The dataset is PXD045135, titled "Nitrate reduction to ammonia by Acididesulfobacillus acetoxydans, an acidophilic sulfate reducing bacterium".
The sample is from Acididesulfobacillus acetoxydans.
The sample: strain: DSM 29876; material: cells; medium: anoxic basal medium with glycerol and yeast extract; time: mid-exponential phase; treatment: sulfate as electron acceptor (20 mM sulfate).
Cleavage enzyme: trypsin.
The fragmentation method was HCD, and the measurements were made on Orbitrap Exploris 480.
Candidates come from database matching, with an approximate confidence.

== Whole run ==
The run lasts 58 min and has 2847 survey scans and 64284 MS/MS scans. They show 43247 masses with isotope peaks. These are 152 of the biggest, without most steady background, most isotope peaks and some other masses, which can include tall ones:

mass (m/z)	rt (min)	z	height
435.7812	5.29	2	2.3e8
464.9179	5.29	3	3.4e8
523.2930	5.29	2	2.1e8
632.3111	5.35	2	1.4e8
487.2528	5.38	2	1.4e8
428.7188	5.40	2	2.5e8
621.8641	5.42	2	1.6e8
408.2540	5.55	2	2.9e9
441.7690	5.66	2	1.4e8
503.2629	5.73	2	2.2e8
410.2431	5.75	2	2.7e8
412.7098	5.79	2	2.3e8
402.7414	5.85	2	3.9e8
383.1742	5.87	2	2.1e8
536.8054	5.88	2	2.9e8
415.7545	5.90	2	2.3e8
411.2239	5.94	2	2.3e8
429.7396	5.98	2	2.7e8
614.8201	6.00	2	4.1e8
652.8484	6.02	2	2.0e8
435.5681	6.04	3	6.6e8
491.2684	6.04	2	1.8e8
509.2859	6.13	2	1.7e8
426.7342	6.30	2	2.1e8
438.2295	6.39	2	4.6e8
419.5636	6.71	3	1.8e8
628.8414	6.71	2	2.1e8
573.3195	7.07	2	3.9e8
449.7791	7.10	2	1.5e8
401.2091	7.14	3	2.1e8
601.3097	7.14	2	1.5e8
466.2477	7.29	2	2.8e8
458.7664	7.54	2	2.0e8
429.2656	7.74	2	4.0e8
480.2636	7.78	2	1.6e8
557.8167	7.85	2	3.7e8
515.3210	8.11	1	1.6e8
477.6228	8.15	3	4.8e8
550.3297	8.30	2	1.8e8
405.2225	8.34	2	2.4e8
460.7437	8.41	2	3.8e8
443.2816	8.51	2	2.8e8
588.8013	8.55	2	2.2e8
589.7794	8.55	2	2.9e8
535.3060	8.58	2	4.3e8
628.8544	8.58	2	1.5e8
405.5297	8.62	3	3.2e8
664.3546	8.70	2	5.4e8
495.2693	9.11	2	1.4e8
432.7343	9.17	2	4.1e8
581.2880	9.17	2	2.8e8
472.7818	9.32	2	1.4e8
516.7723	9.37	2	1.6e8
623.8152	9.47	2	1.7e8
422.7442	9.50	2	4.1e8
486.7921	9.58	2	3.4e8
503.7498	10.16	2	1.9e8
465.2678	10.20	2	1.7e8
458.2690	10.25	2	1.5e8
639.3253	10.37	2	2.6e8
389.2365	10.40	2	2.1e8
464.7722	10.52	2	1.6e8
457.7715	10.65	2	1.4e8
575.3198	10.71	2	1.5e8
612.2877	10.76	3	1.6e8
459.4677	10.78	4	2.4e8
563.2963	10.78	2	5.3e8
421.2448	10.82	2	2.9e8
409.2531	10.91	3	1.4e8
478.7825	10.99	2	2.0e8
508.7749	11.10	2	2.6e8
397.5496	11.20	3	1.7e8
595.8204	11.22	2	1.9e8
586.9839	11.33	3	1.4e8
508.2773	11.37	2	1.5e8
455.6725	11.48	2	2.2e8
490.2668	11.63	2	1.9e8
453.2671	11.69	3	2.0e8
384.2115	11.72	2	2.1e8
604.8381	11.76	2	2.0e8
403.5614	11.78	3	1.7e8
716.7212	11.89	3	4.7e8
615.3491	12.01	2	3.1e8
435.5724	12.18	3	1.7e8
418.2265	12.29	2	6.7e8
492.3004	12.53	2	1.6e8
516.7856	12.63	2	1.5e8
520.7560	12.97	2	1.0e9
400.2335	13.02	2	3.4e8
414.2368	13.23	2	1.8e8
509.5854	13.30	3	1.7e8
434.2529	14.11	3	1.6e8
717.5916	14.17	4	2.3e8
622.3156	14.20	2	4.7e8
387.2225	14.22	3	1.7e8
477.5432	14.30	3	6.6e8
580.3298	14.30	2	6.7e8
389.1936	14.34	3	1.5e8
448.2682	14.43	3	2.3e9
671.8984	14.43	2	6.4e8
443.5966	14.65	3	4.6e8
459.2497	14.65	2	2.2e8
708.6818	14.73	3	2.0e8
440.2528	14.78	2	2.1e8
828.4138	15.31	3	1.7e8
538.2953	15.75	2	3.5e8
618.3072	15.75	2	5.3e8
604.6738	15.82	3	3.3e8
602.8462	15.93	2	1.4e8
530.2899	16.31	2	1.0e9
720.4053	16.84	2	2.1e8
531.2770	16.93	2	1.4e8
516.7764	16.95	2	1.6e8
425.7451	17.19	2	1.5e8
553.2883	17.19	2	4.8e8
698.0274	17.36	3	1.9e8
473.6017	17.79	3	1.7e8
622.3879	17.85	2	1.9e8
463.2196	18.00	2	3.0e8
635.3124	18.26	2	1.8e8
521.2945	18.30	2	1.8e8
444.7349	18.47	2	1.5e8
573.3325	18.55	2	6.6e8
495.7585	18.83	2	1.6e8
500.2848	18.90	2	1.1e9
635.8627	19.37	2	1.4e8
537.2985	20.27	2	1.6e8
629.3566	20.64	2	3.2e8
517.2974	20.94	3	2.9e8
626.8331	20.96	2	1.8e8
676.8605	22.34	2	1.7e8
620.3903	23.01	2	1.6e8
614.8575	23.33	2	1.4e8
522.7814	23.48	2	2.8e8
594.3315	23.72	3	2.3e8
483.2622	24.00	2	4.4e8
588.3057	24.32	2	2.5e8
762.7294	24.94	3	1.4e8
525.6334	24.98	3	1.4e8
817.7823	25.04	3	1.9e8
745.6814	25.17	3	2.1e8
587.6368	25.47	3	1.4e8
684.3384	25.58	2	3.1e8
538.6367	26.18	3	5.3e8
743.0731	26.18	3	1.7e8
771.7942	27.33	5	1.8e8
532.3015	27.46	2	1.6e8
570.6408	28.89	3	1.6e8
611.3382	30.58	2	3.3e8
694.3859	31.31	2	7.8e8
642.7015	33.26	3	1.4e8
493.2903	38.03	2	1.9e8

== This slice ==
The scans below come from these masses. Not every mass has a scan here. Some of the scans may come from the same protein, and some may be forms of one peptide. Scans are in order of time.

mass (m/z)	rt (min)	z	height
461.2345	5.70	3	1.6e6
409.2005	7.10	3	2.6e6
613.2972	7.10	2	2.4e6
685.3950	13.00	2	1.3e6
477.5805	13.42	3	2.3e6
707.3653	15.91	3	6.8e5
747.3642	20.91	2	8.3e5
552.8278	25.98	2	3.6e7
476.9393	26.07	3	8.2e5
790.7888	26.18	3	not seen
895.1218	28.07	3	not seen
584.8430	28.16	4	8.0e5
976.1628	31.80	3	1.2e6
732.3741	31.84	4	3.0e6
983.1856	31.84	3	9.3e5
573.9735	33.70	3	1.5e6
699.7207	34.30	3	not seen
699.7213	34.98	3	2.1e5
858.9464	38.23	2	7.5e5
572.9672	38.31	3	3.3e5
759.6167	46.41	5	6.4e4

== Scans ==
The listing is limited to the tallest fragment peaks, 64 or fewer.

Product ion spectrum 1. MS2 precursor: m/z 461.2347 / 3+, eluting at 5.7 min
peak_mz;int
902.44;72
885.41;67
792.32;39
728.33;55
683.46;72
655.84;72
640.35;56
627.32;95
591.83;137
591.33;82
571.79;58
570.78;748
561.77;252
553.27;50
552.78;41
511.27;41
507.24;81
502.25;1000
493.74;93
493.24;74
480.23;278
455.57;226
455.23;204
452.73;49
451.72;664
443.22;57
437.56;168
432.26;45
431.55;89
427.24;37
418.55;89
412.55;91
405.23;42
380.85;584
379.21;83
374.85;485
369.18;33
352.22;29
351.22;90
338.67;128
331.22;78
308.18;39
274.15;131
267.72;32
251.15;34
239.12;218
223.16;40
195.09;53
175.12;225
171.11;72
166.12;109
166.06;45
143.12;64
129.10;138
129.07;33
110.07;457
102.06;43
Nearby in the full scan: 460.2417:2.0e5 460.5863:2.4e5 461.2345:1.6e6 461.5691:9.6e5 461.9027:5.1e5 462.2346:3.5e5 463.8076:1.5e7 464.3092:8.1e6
Peak assignments:
mz,ion
102.06,imm(E)
110.07,imm(H)
129.07,b2
143.12,GI-CO internal
166.12,y2²⁺
171.11,GI internal
175.12,y1
223.16,IH-CO internal
239.12,HT internal
251.15,IH internal
274.15,y4²⁺
331.22,y2
338.67,y5²⁺
351.22,a4
379.21,b4
380.85,y9³⁺
418.55,y10³⁺
437.56,y11³⁺
443.22,y7-NH3²⁺
451.72,y7²⁺
455.23,parent-H2O³⁺
455.57,parent-NH3³⁺
493.24,y8-H2O²⁺
493.74,y8-NH3²⁺
502.25,y8²⁺
561.77,y9-H2O²⁺
570.78,y9²⁺
627.32,y10²⁺
655.84,y11²⁺
728.33,PEESER internal
885.41,y7-NH3
902.44,y7
Proposed sequence: AGIHTPEESERR
Conf.: 0.99

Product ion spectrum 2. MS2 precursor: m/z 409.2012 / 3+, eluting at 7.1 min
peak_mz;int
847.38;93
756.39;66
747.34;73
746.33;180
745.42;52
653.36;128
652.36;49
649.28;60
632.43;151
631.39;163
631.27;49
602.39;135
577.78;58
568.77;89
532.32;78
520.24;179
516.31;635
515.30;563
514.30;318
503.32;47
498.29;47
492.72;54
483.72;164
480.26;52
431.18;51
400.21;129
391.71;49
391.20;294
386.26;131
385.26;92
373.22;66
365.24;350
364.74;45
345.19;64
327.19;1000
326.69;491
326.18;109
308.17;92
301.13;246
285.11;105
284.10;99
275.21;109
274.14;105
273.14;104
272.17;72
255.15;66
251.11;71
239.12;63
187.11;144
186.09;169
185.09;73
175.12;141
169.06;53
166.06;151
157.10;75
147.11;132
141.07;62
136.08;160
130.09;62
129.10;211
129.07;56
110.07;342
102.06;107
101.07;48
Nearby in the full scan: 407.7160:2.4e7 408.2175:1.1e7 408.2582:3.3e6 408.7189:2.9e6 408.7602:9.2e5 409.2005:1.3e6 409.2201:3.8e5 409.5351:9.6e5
Compared with scan 1, this peptide measures about 156.10 Da lighter. The peaks in common include scan 1's b2 and y1. Shifted by that mass, divided by the ion's charge: that scan's y7 to 746.33 (y6 here), y9²⁺ to 492.72 (y8²⁺ here), y11²⁺ to 577.78 (y10²⁺ here).
Peak assignments:
mz,ion
101.07,a2
102.06,imm(E)
110.07,imm(H)
129.07,b2
175.12,y1
391.20,y3
480.26,b5
483.72,y8-H2O²⁺
492.72,y8²⁺
520.24,y4
568.77,y10-H2O²⁺
577.78,y10²⁺
631.27,y5-H2O
649.28,y5
746.33,y6
847.38,y7
Proposed sequence: AGIHTPEESER
Conf.: 0.99

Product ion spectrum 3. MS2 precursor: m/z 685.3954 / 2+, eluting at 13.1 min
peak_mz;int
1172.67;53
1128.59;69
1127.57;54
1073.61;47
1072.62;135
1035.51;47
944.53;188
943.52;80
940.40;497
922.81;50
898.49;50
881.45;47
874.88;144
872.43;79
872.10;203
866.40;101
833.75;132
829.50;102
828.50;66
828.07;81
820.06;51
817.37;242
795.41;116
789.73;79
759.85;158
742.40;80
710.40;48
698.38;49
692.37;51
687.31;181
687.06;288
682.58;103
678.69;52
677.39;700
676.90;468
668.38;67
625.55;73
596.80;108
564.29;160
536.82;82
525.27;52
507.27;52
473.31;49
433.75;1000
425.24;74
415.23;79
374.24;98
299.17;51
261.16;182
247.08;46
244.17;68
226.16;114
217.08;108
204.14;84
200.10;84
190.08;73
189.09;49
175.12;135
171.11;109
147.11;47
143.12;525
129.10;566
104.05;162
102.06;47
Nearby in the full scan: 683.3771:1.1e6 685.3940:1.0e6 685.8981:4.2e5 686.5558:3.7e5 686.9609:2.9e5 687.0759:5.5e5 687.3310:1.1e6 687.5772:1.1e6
Peak assignments:
mz,ion
129.10,y1-H2O
147.11,y1
200.10,b2
204.14,y2
261.16,y3
299.17,b3
374.24,y4
473.31,y5
525.27,b5-NH3
828.50,y9
943.52,y10
Proposed sequence: QAVKDGAQVVLGGK
Conf.: 0.90

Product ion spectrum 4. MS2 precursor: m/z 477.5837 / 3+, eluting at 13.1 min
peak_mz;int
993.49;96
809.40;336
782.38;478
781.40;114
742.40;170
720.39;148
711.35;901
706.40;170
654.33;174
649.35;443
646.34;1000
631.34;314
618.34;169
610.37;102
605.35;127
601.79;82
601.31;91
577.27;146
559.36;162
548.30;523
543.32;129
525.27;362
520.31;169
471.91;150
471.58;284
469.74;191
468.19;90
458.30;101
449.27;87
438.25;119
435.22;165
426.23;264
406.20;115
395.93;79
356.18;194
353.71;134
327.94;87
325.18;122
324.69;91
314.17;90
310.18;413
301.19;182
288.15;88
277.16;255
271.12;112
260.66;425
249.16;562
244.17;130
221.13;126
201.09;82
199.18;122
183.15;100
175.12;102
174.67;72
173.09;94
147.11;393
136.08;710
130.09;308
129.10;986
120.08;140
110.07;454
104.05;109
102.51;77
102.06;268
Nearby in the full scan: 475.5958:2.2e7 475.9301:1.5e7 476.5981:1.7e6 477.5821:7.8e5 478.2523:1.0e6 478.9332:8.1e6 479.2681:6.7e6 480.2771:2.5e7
Peak assignments:
mz,ion
102.06,imm(E)
104.05,imm(M)
110.07,imm(H)
120.08,imm(F)
129.10,y1-H2O
130.09,y1-NH3
147.11,y1
173.09,TA internal
244.17,y2
271.12,b2-NH3
288.15,b2
301.19,y3
325.18,b5²⁺
356.18,y7²⁺
435.22,b3
438.25,y4
471.58,parent-H2O³⁺
471.91,parent-NH3³⁺
520.31,a4
525.27,y5
548.30,b4
631.34,b5-H2O
649.35,b5
654.33,y6
711.35,y7
720.39,b6
782.38,y8
993.49,b9
Proposed sequence: MRFLTAGESHGPK
Conf.: 0.99

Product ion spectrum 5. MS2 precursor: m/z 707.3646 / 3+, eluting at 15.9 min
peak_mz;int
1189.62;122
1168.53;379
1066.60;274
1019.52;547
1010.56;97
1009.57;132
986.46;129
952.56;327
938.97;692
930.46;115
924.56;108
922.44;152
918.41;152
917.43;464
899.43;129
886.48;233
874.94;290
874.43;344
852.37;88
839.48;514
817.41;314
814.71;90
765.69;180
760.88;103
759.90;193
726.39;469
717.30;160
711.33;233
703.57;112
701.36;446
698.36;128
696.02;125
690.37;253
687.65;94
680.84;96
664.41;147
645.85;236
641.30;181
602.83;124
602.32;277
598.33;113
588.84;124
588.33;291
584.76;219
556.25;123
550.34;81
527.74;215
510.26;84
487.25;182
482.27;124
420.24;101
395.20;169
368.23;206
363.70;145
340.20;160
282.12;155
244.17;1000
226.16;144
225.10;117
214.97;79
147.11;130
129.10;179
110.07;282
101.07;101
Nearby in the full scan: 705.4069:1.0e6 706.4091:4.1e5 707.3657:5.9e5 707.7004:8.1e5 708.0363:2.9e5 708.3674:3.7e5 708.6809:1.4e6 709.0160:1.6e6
Peak assignments:
mz,ion
101.07,imm(Q)
110.07,imm(H)
129.10,y1-H2O
147.11,y1
225.10,HS internal
226.16,y2-H2O
244.17,y2
282.12,GHS internal
363.70,b7²⁺
395.20,GHSI internal
420.24,b8²⁺
487.25,y4
510.26,b5-NH3
527.74,y9²⁺
556.25,y10²⁺
584.76,y11²⁺
598.33,b6
641.30,y12²⁺
645.85,b13²⁺
701.36,parent-H2O³⁺
717.30,y6
726.39,b7
759.90,b15²⁺
817.41,b16²⁺
839.48,b8
874.43,b17²⁺
917.43,y8
924.56,a9
930.46,b18-NH3²⁺
938.97,b18²⁺
952.56,b9
1009.57,b10
1066.60,b11
1168.53,y11
Proposed sequence: IREAGAQLIGGHSIDDNEPK
Conf.: 0.99

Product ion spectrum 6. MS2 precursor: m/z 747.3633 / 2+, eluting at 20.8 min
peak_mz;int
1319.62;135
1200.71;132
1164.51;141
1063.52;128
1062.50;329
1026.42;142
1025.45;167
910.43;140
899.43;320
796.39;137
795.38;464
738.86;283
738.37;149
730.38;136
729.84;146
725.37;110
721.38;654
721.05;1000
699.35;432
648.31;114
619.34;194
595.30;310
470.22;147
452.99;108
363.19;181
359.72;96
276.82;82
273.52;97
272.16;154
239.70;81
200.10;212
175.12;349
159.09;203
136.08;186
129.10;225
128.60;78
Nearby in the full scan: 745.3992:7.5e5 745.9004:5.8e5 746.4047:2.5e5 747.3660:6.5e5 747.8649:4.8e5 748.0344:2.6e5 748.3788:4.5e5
Peak assignments:
mz,ion
136.08,imm(Y)
159.09,imm(W)
175.12,y1
200.10,b2
595.30,y4
699.35,b6
738.37,parent-H2O²⁺
738.86,parent-NH3²⁺
795.38,y6
899.43,b8
910.43,y7
1025.45,y8
1062.50,b9
1164.51,y9-NH3
1319.62,b11
Proposed sequence: AQLRDDAEYWAR
Conf.: 0.99

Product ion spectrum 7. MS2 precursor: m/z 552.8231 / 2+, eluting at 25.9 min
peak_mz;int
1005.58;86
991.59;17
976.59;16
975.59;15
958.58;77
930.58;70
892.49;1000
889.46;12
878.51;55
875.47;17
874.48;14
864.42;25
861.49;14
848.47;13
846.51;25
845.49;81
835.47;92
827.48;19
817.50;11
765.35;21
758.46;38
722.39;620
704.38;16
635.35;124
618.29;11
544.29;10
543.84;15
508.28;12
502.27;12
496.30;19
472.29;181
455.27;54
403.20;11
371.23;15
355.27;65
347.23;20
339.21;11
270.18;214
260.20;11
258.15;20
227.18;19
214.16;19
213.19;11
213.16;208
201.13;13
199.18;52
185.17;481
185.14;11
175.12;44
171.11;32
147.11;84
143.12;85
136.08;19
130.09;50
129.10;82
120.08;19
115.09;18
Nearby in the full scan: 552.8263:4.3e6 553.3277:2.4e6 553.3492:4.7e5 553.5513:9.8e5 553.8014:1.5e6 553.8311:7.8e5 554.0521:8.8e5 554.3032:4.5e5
Peak assignments:
mz,ion
136.08,imm(Y)
143.12,LG-CO internal
171.11,LG internal
175.12,y1
185.17,a2
201.13,IS internal
213.16,b2
258.15,GIS internal
270.18,b3
371.23,LGIS internal
455.27,y4-NH3
472.29,y4
635.35,y5
704.38,y6-H2O
722.39,y6
835.47,y7
874.48,y8-H2O
875.47,y8-NH3
892.49,y8
1005.58,y9
Proposed sequence: VLGISYPTVR
Conf.: 0.90

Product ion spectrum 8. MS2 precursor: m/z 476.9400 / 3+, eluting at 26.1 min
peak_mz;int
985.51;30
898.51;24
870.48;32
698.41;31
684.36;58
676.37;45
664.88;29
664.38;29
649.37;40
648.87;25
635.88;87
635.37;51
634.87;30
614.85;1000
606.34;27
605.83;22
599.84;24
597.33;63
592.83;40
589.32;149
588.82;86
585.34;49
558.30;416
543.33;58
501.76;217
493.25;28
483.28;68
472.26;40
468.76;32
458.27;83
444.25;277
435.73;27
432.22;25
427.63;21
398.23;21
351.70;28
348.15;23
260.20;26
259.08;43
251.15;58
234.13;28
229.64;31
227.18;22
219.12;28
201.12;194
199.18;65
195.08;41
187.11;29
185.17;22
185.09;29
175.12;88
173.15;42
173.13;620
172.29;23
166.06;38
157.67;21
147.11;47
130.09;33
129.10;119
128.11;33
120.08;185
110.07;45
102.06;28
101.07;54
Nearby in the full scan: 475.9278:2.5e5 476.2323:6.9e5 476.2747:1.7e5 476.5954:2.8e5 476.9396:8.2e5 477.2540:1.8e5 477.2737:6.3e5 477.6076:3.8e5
Peak assignments:
mz,ion
173.13,a2
175.12,y1
185.09,SP internal
187.11,SV internal
199.18,IL-CO internal
201.12,b2
227.18,IL internal
435.73,y7-NH3²⁺
444.25,y7²⁺
493.25,y8-NH3²⁺
501.76,y8²⁺
558.30,y9²⁺
597.33,y4-NH3
606.34,y10-NH3²⁺
614.85,y10²⁺
664.38,y11²⁺
664.88,y11²⁺ isotope
684.36,y5-NH3
Proposed sequence: TVILDSVSPWRR
Conf.: 0.99

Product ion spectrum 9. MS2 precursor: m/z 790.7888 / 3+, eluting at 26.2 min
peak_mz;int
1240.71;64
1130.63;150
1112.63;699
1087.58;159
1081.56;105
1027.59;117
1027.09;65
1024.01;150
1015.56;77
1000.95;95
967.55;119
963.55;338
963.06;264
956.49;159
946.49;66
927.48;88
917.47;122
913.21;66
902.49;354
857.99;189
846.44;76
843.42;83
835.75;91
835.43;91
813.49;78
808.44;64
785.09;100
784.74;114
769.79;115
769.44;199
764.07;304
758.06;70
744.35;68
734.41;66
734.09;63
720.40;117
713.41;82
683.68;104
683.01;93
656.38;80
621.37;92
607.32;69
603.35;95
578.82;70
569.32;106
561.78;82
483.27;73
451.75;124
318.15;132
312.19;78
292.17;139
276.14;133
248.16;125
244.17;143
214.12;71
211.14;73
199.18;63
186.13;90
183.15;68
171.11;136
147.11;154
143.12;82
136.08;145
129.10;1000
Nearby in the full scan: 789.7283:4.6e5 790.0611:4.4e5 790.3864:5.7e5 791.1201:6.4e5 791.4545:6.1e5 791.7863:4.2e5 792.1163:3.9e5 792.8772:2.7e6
Peak assignments:
mz,ion
129.10,y1-H2O
136.08,imm(Y)
143.12,a2
147.11,y1
171.11,b2
248.16,y2
312.19,IPT internal
318.15,b3
451.75,y8²⁺
603.35,PTLYK internal
656.38,b6
734.09,y19³⁺
857.99,y15²⁺
902.49,y8
963.06,y17²⁺
1015.56,y9
1027.09,y18²⁺
1027.59,y18²⁺ isotope
1112.63,y10
1130.63,b10
1240.71,y11
Proposed sequence: AVM(+15.99)KPIPTLYKPLPTVDLETK
Conf.: 0.99

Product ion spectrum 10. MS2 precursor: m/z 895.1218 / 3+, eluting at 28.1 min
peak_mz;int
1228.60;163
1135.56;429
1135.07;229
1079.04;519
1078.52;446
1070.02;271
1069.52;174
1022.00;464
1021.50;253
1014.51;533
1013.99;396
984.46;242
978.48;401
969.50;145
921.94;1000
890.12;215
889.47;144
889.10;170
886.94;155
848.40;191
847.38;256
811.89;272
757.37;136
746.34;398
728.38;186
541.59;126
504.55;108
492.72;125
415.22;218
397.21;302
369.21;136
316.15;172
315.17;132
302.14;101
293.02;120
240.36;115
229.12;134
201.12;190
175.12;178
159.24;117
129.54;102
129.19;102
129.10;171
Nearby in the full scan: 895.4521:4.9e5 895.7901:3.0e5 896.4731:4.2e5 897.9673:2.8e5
Compared with scan 2, this peptide measures about 1457.76 Da heavier. Shared peaks include that scan's y1, y6, y7 and y8²⁺.
Peak assignments:
mz,ion
175.12,y1
201.12,a2
229.12,b2
302.14,DSV internal
316.15,b3
397.21,b4-H2O
415.22,b4
492.72,y8²⁺
728.38,b7
746.34,y6
811.89,y15²⁺
847.38,y7
889.10,parent-H2O³⁺
921.94,y17²⁺
969.50,b19²⁺
978.48,y18²⁺
984.46,y8
1013.99,y19²⁺
1069.52,y20-H2O²⁺
1070.02,y20-NH3²⁺
1078.52,y20²⁺
1135.07,y21²⁺
1135.56,y21²⁺ isotope
Proposed sequence: LDSVIEALGYGPDKAGIHTPEESER
Conf.: 0.99

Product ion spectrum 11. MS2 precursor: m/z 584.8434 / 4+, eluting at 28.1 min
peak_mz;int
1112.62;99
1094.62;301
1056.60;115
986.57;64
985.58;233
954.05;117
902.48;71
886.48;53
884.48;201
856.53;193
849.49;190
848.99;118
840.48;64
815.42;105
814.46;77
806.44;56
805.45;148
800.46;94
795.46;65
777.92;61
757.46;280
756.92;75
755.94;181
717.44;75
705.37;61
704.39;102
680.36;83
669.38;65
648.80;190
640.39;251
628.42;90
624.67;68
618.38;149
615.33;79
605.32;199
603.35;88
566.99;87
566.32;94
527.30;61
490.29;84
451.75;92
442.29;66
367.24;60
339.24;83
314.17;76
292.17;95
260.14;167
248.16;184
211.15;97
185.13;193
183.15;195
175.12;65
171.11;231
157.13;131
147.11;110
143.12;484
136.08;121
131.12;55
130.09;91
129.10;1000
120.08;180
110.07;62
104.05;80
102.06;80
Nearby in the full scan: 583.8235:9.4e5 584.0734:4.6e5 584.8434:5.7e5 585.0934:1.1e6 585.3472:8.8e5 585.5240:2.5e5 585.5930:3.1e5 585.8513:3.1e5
Compared with scan 9, the neutral mass is about 34.00 Da lighter. Recurring here: scan 9's b2, y1, y2, y8, y8²⁺ and y10.
Peak assignments:
mz,ion
102.06,imm(E)
104.05,imm(M)
129.10,y1-H2O
130.09,y1-NH3
136.08,imm(Y)
143.12,a2
147.11,y1
171.11,b2
183.15,PI-CO internal
211.15,PI internal
248.16,y2
260.14,MK internal
292.17,YK internal
339.24,KPI internal
451.75,y8²⁺
490.29,y4
527.30,b5
566.32,y15³⁺
605.32,y5
640.39,b6
704.39,y6
757.46,b14-H2O²⁺
800.46,y14²⁺
805.45,y7
840.48,y15-NH3²⁺
848.99,y15²⁺
849.49,y15²⁺ isotope
884.48,y8-H2O
902.48,y8
954.05,y17²⁺
1094.62,y10-H2O
1112.62,y10
Proposed sequence: AVMKPIPT(-18.01)LYKPLPTVDLETK
Conf.: 0.80

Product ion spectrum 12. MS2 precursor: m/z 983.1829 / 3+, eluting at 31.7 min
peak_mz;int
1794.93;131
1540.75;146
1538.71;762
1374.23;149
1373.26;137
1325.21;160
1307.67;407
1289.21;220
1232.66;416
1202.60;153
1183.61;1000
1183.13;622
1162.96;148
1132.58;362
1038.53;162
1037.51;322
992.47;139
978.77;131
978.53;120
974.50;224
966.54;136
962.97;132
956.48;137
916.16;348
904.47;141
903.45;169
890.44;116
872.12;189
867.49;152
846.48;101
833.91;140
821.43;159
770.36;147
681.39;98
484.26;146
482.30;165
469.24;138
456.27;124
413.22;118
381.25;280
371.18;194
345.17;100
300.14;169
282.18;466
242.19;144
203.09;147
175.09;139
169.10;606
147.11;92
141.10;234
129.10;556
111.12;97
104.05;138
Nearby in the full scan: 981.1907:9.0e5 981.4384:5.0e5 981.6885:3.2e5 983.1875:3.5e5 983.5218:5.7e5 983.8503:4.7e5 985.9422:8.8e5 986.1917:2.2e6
Peak assignments:
mz,ion
104.05,imm(M)
129.10,y1-H2O
147.11,y1
175.09,a2
203.09,b2
282.18,PAL internal
300.14,b3
371.18,b4
381.25,PALV internal
456.27,a5
482.30,PALVT internal
484.26,b5
833.91,y15²⁺
890.44,y16²⁺
956.48,b10
1037.51,y9
1038.53,y19-NH3²⁺
1132.58,y21²⁺
1183.13,y22²⁺
1232.66,y23²⁺
1289.21,y24²⁺
1373.26,y26²⁺
1538.71,y14
Proposed sequence: MAPALVTGNTIVLKPSSETPNNAFEFAK
Conf.: 0.90

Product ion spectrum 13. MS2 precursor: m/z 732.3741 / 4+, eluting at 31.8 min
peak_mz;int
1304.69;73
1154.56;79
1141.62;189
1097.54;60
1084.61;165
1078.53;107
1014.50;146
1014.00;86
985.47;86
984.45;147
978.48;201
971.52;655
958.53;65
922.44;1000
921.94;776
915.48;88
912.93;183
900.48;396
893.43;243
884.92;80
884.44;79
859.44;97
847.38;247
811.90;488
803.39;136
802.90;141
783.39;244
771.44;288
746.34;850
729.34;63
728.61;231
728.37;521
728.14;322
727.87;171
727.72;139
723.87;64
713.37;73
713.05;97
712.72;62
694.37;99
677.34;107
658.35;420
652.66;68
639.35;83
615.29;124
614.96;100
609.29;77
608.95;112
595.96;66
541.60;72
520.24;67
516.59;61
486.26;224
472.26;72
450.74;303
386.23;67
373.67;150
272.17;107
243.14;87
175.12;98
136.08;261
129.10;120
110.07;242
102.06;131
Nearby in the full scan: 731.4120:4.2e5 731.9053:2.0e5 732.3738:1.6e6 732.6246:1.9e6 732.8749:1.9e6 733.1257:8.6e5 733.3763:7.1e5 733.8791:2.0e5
Against scan 10, this peptide measures about 243.12 Da heavier. The peaks in common include that scan's y6, y7, y8, y15²⁺, y17²⁺, y18²⁺, y19²⁺ and y20²⁺. Moved by the same mass: that scan's b4 to 658.35 (b6 here), b7 to 971.52 (b9 here).
Peak assignments:
mz,ion
102.06,imm(E)
110.07,imm(H)
136.08,imm(Y)
175.12,y1
243.14,IE internal
373.67,y6²⁺
386.23,b7²⁺
450.74,b8²⁺
472.26,b4
486.26,b9²⁺
520.24,y4
541.60,y15³⁺
595.96,y16³⁺
614.96,y17³⁺
615.29,y17³⁺ isotope
652.66,y18³⁺
658.35,b6
677.34,y12²⁺
727.72,b21³⁺
727.87,parent-H2O⁴⁺
746.34,y6
771.44,b7
783.39,y14²⁺
802.90,y15-H2O²⁺
803.39,y15-NH3²⁺
811.90,y15²⁺
847.38,y7
884.92,y16-NH3²⁺
893.43,y16²⁺
900.48,b8
912.93,y17-H2O²⁺
915.48,b18²⁺
921.94,y17²⁺
922.44,y17²⁺ isotope
971.52,b9
978.48,y18²⁺
984.45,y8
1014.00,y19²⁺
1014.50,y19²⁺ isotope
1078.53,y20²⁺
1084.61,b10
1097.54,y9
1141.62,b11
1154.56,y10
1304.69,b12
Proposed sequence: SRLDSVIEALGYGPDKAGIHTPEESER
Conf.: 0.99

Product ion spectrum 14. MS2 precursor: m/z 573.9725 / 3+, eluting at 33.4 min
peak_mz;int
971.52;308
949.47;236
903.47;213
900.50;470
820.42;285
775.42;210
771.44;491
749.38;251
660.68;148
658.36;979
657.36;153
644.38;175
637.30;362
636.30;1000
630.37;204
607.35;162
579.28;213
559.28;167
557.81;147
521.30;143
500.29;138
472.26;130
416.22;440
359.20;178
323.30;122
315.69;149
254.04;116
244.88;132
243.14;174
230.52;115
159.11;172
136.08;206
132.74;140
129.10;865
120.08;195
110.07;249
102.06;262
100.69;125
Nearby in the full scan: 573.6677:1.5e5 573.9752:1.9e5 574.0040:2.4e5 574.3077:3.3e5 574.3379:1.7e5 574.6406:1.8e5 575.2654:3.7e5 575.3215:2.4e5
Compared with scan 13, this peptide measures about 1206.57 Da lighter. Shared peaks include scan 13's b4, b6, b7, b8 and b9.
Peak assignments:
mz,ion
102.06,imm(E)
129.10,y1-H2O
136.08,imm(Y)
243.14,IE internal
359.20,y3
416.22,y4
472.26,b4
559.28,b5
579.28,y5
636.30,y6
658.36,b6
749.38,y7
771.44,b7
820.42,y8
900.50,b8
949.47,y9
971.52,b9
Proposed sequence: SRLDSVIEALGYGPDK
Conf.: 0.99

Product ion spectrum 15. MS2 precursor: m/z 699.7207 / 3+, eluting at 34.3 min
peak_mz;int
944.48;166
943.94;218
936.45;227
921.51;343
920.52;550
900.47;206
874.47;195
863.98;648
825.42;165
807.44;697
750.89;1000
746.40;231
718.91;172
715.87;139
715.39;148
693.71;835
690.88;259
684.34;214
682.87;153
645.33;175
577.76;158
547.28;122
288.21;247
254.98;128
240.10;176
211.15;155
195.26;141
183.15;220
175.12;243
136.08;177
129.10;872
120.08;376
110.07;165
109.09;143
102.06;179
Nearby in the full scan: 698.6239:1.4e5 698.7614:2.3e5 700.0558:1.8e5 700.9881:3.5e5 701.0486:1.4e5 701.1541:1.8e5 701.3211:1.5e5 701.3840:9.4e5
Peak assignments:
mz,ion
102.06,imm(E)
175.12,y1
240.10,b2-H2O
645.33,y6
693.71,parent-H2O³⁺
750.89,y14²⁺
807.44,y15²⁺
863.98,y16²⁺
920.52,y17²⁺
Proposed sequence: QEILIALERGELSAQEAAR
Conf.: 0.90

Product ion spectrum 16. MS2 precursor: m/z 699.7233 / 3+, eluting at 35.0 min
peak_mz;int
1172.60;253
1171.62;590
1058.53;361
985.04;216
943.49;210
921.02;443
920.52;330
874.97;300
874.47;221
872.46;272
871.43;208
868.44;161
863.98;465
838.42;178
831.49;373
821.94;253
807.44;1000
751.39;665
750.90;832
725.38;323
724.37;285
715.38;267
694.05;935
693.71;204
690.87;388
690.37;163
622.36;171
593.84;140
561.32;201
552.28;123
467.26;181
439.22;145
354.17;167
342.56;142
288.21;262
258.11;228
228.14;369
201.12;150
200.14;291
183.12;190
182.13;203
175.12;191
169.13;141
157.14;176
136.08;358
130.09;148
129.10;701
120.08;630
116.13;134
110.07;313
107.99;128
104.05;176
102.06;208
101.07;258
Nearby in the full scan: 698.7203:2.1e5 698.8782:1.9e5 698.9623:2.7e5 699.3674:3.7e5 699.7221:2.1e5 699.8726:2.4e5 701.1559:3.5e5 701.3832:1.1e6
The same precursor as scan 15. Shared peaks include scan 15's y1, y14²⁺, y15²⁺, y16²⁺ and y17²⁺.
Peak assignments:
mz,ion
101.07,a1
102.06,imm(E)
175.12,y1
258.11,b2
354.17,b3-NH3
467.26,b4-NH3
693.71,parent-H2O³⁺
694.05,parent-NH3³⁺
715.38,y13²⁺
750.90,y14²⁺
807.44,y15²⁺
863.98,y16²⁺
920.52,y17²⁺
921.02,y17²⁺ isotope
985.04,y18²⁺
Proposed sequence: QEILIALERGELSAQEAAR
Conf.: 0.90

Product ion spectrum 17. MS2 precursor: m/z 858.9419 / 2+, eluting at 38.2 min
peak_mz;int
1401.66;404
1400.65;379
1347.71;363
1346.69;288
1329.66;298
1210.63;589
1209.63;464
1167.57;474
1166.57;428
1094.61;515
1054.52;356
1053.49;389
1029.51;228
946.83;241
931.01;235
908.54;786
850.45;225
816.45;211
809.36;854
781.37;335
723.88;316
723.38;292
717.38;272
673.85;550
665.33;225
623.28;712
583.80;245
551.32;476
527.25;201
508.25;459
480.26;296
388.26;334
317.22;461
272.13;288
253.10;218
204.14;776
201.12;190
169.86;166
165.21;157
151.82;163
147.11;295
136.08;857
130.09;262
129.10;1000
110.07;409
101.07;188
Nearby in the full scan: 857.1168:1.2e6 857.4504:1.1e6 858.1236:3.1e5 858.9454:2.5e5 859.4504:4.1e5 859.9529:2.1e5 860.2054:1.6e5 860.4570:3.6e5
Peak assignments:
mz,ion
110.07,imm(H)
129.10,a2
130.09,y1-NH3
136.08,imm(Y)
147.11,y1
204.14,y2
253.10,HD internal
272.13,b3
317.22,y3
388.26,y4
480.26,a5
508.25,b5
527.25,b9²⁺
551.32,y5
583.80,b10²⁺
623.28,b6
665.33,b11²⁺
673.85,y11²⁺
723.38,y12²⁺
723.88,y12²⁺ isotope
809.36,b7
850.45,parent-NH3²⁺
908.54,y8
1053.49,b9
1094.61,y9
1166.57,b10
1167.57,b10 isotope
1209.63,y10
1210.63,y10 isotope
1329.66,y11-NH3
1346.69,y11
1400.65,b12
1401.66,b12 isotope
Proposed sequence: VGDVHDWPFIYALGK
Conf.: 0.99

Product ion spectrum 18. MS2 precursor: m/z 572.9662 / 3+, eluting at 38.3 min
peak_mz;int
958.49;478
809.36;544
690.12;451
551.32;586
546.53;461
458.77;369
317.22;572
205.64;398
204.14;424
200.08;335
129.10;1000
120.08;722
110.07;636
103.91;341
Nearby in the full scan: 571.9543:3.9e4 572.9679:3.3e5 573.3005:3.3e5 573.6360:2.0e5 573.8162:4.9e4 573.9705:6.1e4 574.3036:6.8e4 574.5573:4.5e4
Same neutral mass as scan 17, in a different charge state and at about the same time. Recurring here: that scan's b7, y2, y3 and y5.
Peak assignments:
mz,ion
110.07,imm(H)
120.08,imm(F)
129.10,a2
204.14,y2
317.22,y3
551.32,y5
809.36,b7
Proposed sequence: VGDVHDWPFIYALGK
Conf.: 0.90

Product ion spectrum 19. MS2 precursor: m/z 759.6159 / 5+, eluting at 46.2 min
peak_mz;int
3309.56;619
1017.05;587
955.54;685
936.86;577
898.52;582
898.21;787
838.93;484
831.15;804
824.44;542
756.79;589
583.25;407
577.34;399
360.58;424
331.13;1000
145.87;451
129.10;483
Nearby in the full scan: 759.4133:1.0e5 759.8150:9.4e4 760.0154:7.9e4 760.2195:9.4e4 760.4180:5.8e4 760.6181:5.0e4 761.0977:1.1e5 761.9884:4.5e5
Peak assignments: no assignments
Proposed sequence: unknown

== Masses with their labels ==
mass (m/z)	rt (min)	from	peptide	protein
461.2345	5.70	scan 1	AGIHTPEESERR	DUF2089 domain-containing protein (A0A8S0Y1X3)
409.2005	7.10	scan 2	AGIHTPEESER	DUF2089 domain-containing protein (A0A8S0Y1X3)
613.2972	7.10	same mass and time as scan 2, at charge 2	AGIHTPEESER	DUF2089 domain-containing protein (A0A8S0Y1X3)
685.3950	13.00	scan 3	QAVKDGAQVVLGGK	Aldehyde dehydrogenase family (A0A8S0XWW4)
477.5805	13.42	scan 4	MRFLTAGESHGPK	aroC
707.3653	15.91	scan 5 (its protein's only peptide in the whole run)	IREAGAQLIGGHSIDDNEPK	selD (rests on one peptide)
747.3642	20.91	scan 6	AQLRDDAEYWAR	aroC
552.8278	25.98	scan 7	VLGISYPTVR	DUF2089 domain-containing protein (A0A8S0Y1X3)
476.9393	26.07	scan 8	TVILDSVSPWRR	Acetyltransferase (A0A8S0W591)
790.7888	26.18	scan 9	AVM(+15.99)KPIPTLYKPLPTVDLETK	aroC
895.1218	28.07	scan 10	LDSVIEALGYGPDKAGIHTPEESER	DUF2089 domain-containing protein (A0A8S0Y1X3)
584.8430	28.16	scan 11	AVMKPIPT(-18.01)LYKPLPTVDLETK (uncertain)	aroC, if the peptide is right
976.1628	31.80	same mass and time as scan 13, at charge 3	SRLDSVIEALGYGPDKAGIHTPEESER	DUF2089 domain-containing protein (A0A8S0Y1X3)
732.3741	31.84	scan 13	SRLDSVIEALGYGPDKAGIHTPEESER	DUF2089 domain-containing protein (A0A8S0Y1X3)
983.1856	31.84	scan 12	MAPALVTGNTIVLKPSSETPNNAFEFAK	Aldehyde dehydrogenase family (A0A8S0XWW4)
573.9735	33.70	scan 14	SRLDSVIEALGYGPDK	DUF2089 domain-containing protein (A0A8S0Y1X3)
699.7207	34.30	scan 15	QEILIALERGELSAQEAAR	DUF2089 domain-containing protein (A0A8S0Y1X3)
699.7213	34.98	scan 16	QEILIALERGELSAQEAAR	DUF2089 domain-containing protein (A0A8S0Y1X3)
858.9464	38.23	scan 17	VGDVHDWPFIYALGK	Acetyltransferase (A0A8S0W591)
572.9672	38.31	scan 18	VGDVHDWPFIYALGK	Acetyltransferase (A0A8S0W591)
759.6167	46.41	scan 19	unlabelled	-

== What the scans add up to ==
- Scans 1, 2, 7, 10, 13, 14, 15 and 16: 7 peptides of DUF2089 domain-containing protein (DEACI_0704, A0A8S0Y1X3). These scans cover residues 66-122 of its 128 residues.
- Scans 3 and 12: 2 peptides of Aldehyde dehydrogenase family (DEACI_1983, A0A8S0XWW4). These scans cover residues 160-187 and 340-353 of its 482 residues.
- Scans 4, 6 and 9: 3 peptides of Chorismate synthase (aroC, A0A8S0XXA5). These scans cover residues 1-13, 166-177 and 302-322 of its 382 residues. Scan 11 may belong here too.
- Scans 8, 17 and 18: 2 peptides of Acetyltransferase (DEACI_0230, A0A8S0W591). These scans cover residues 5-31 of its 163 residues.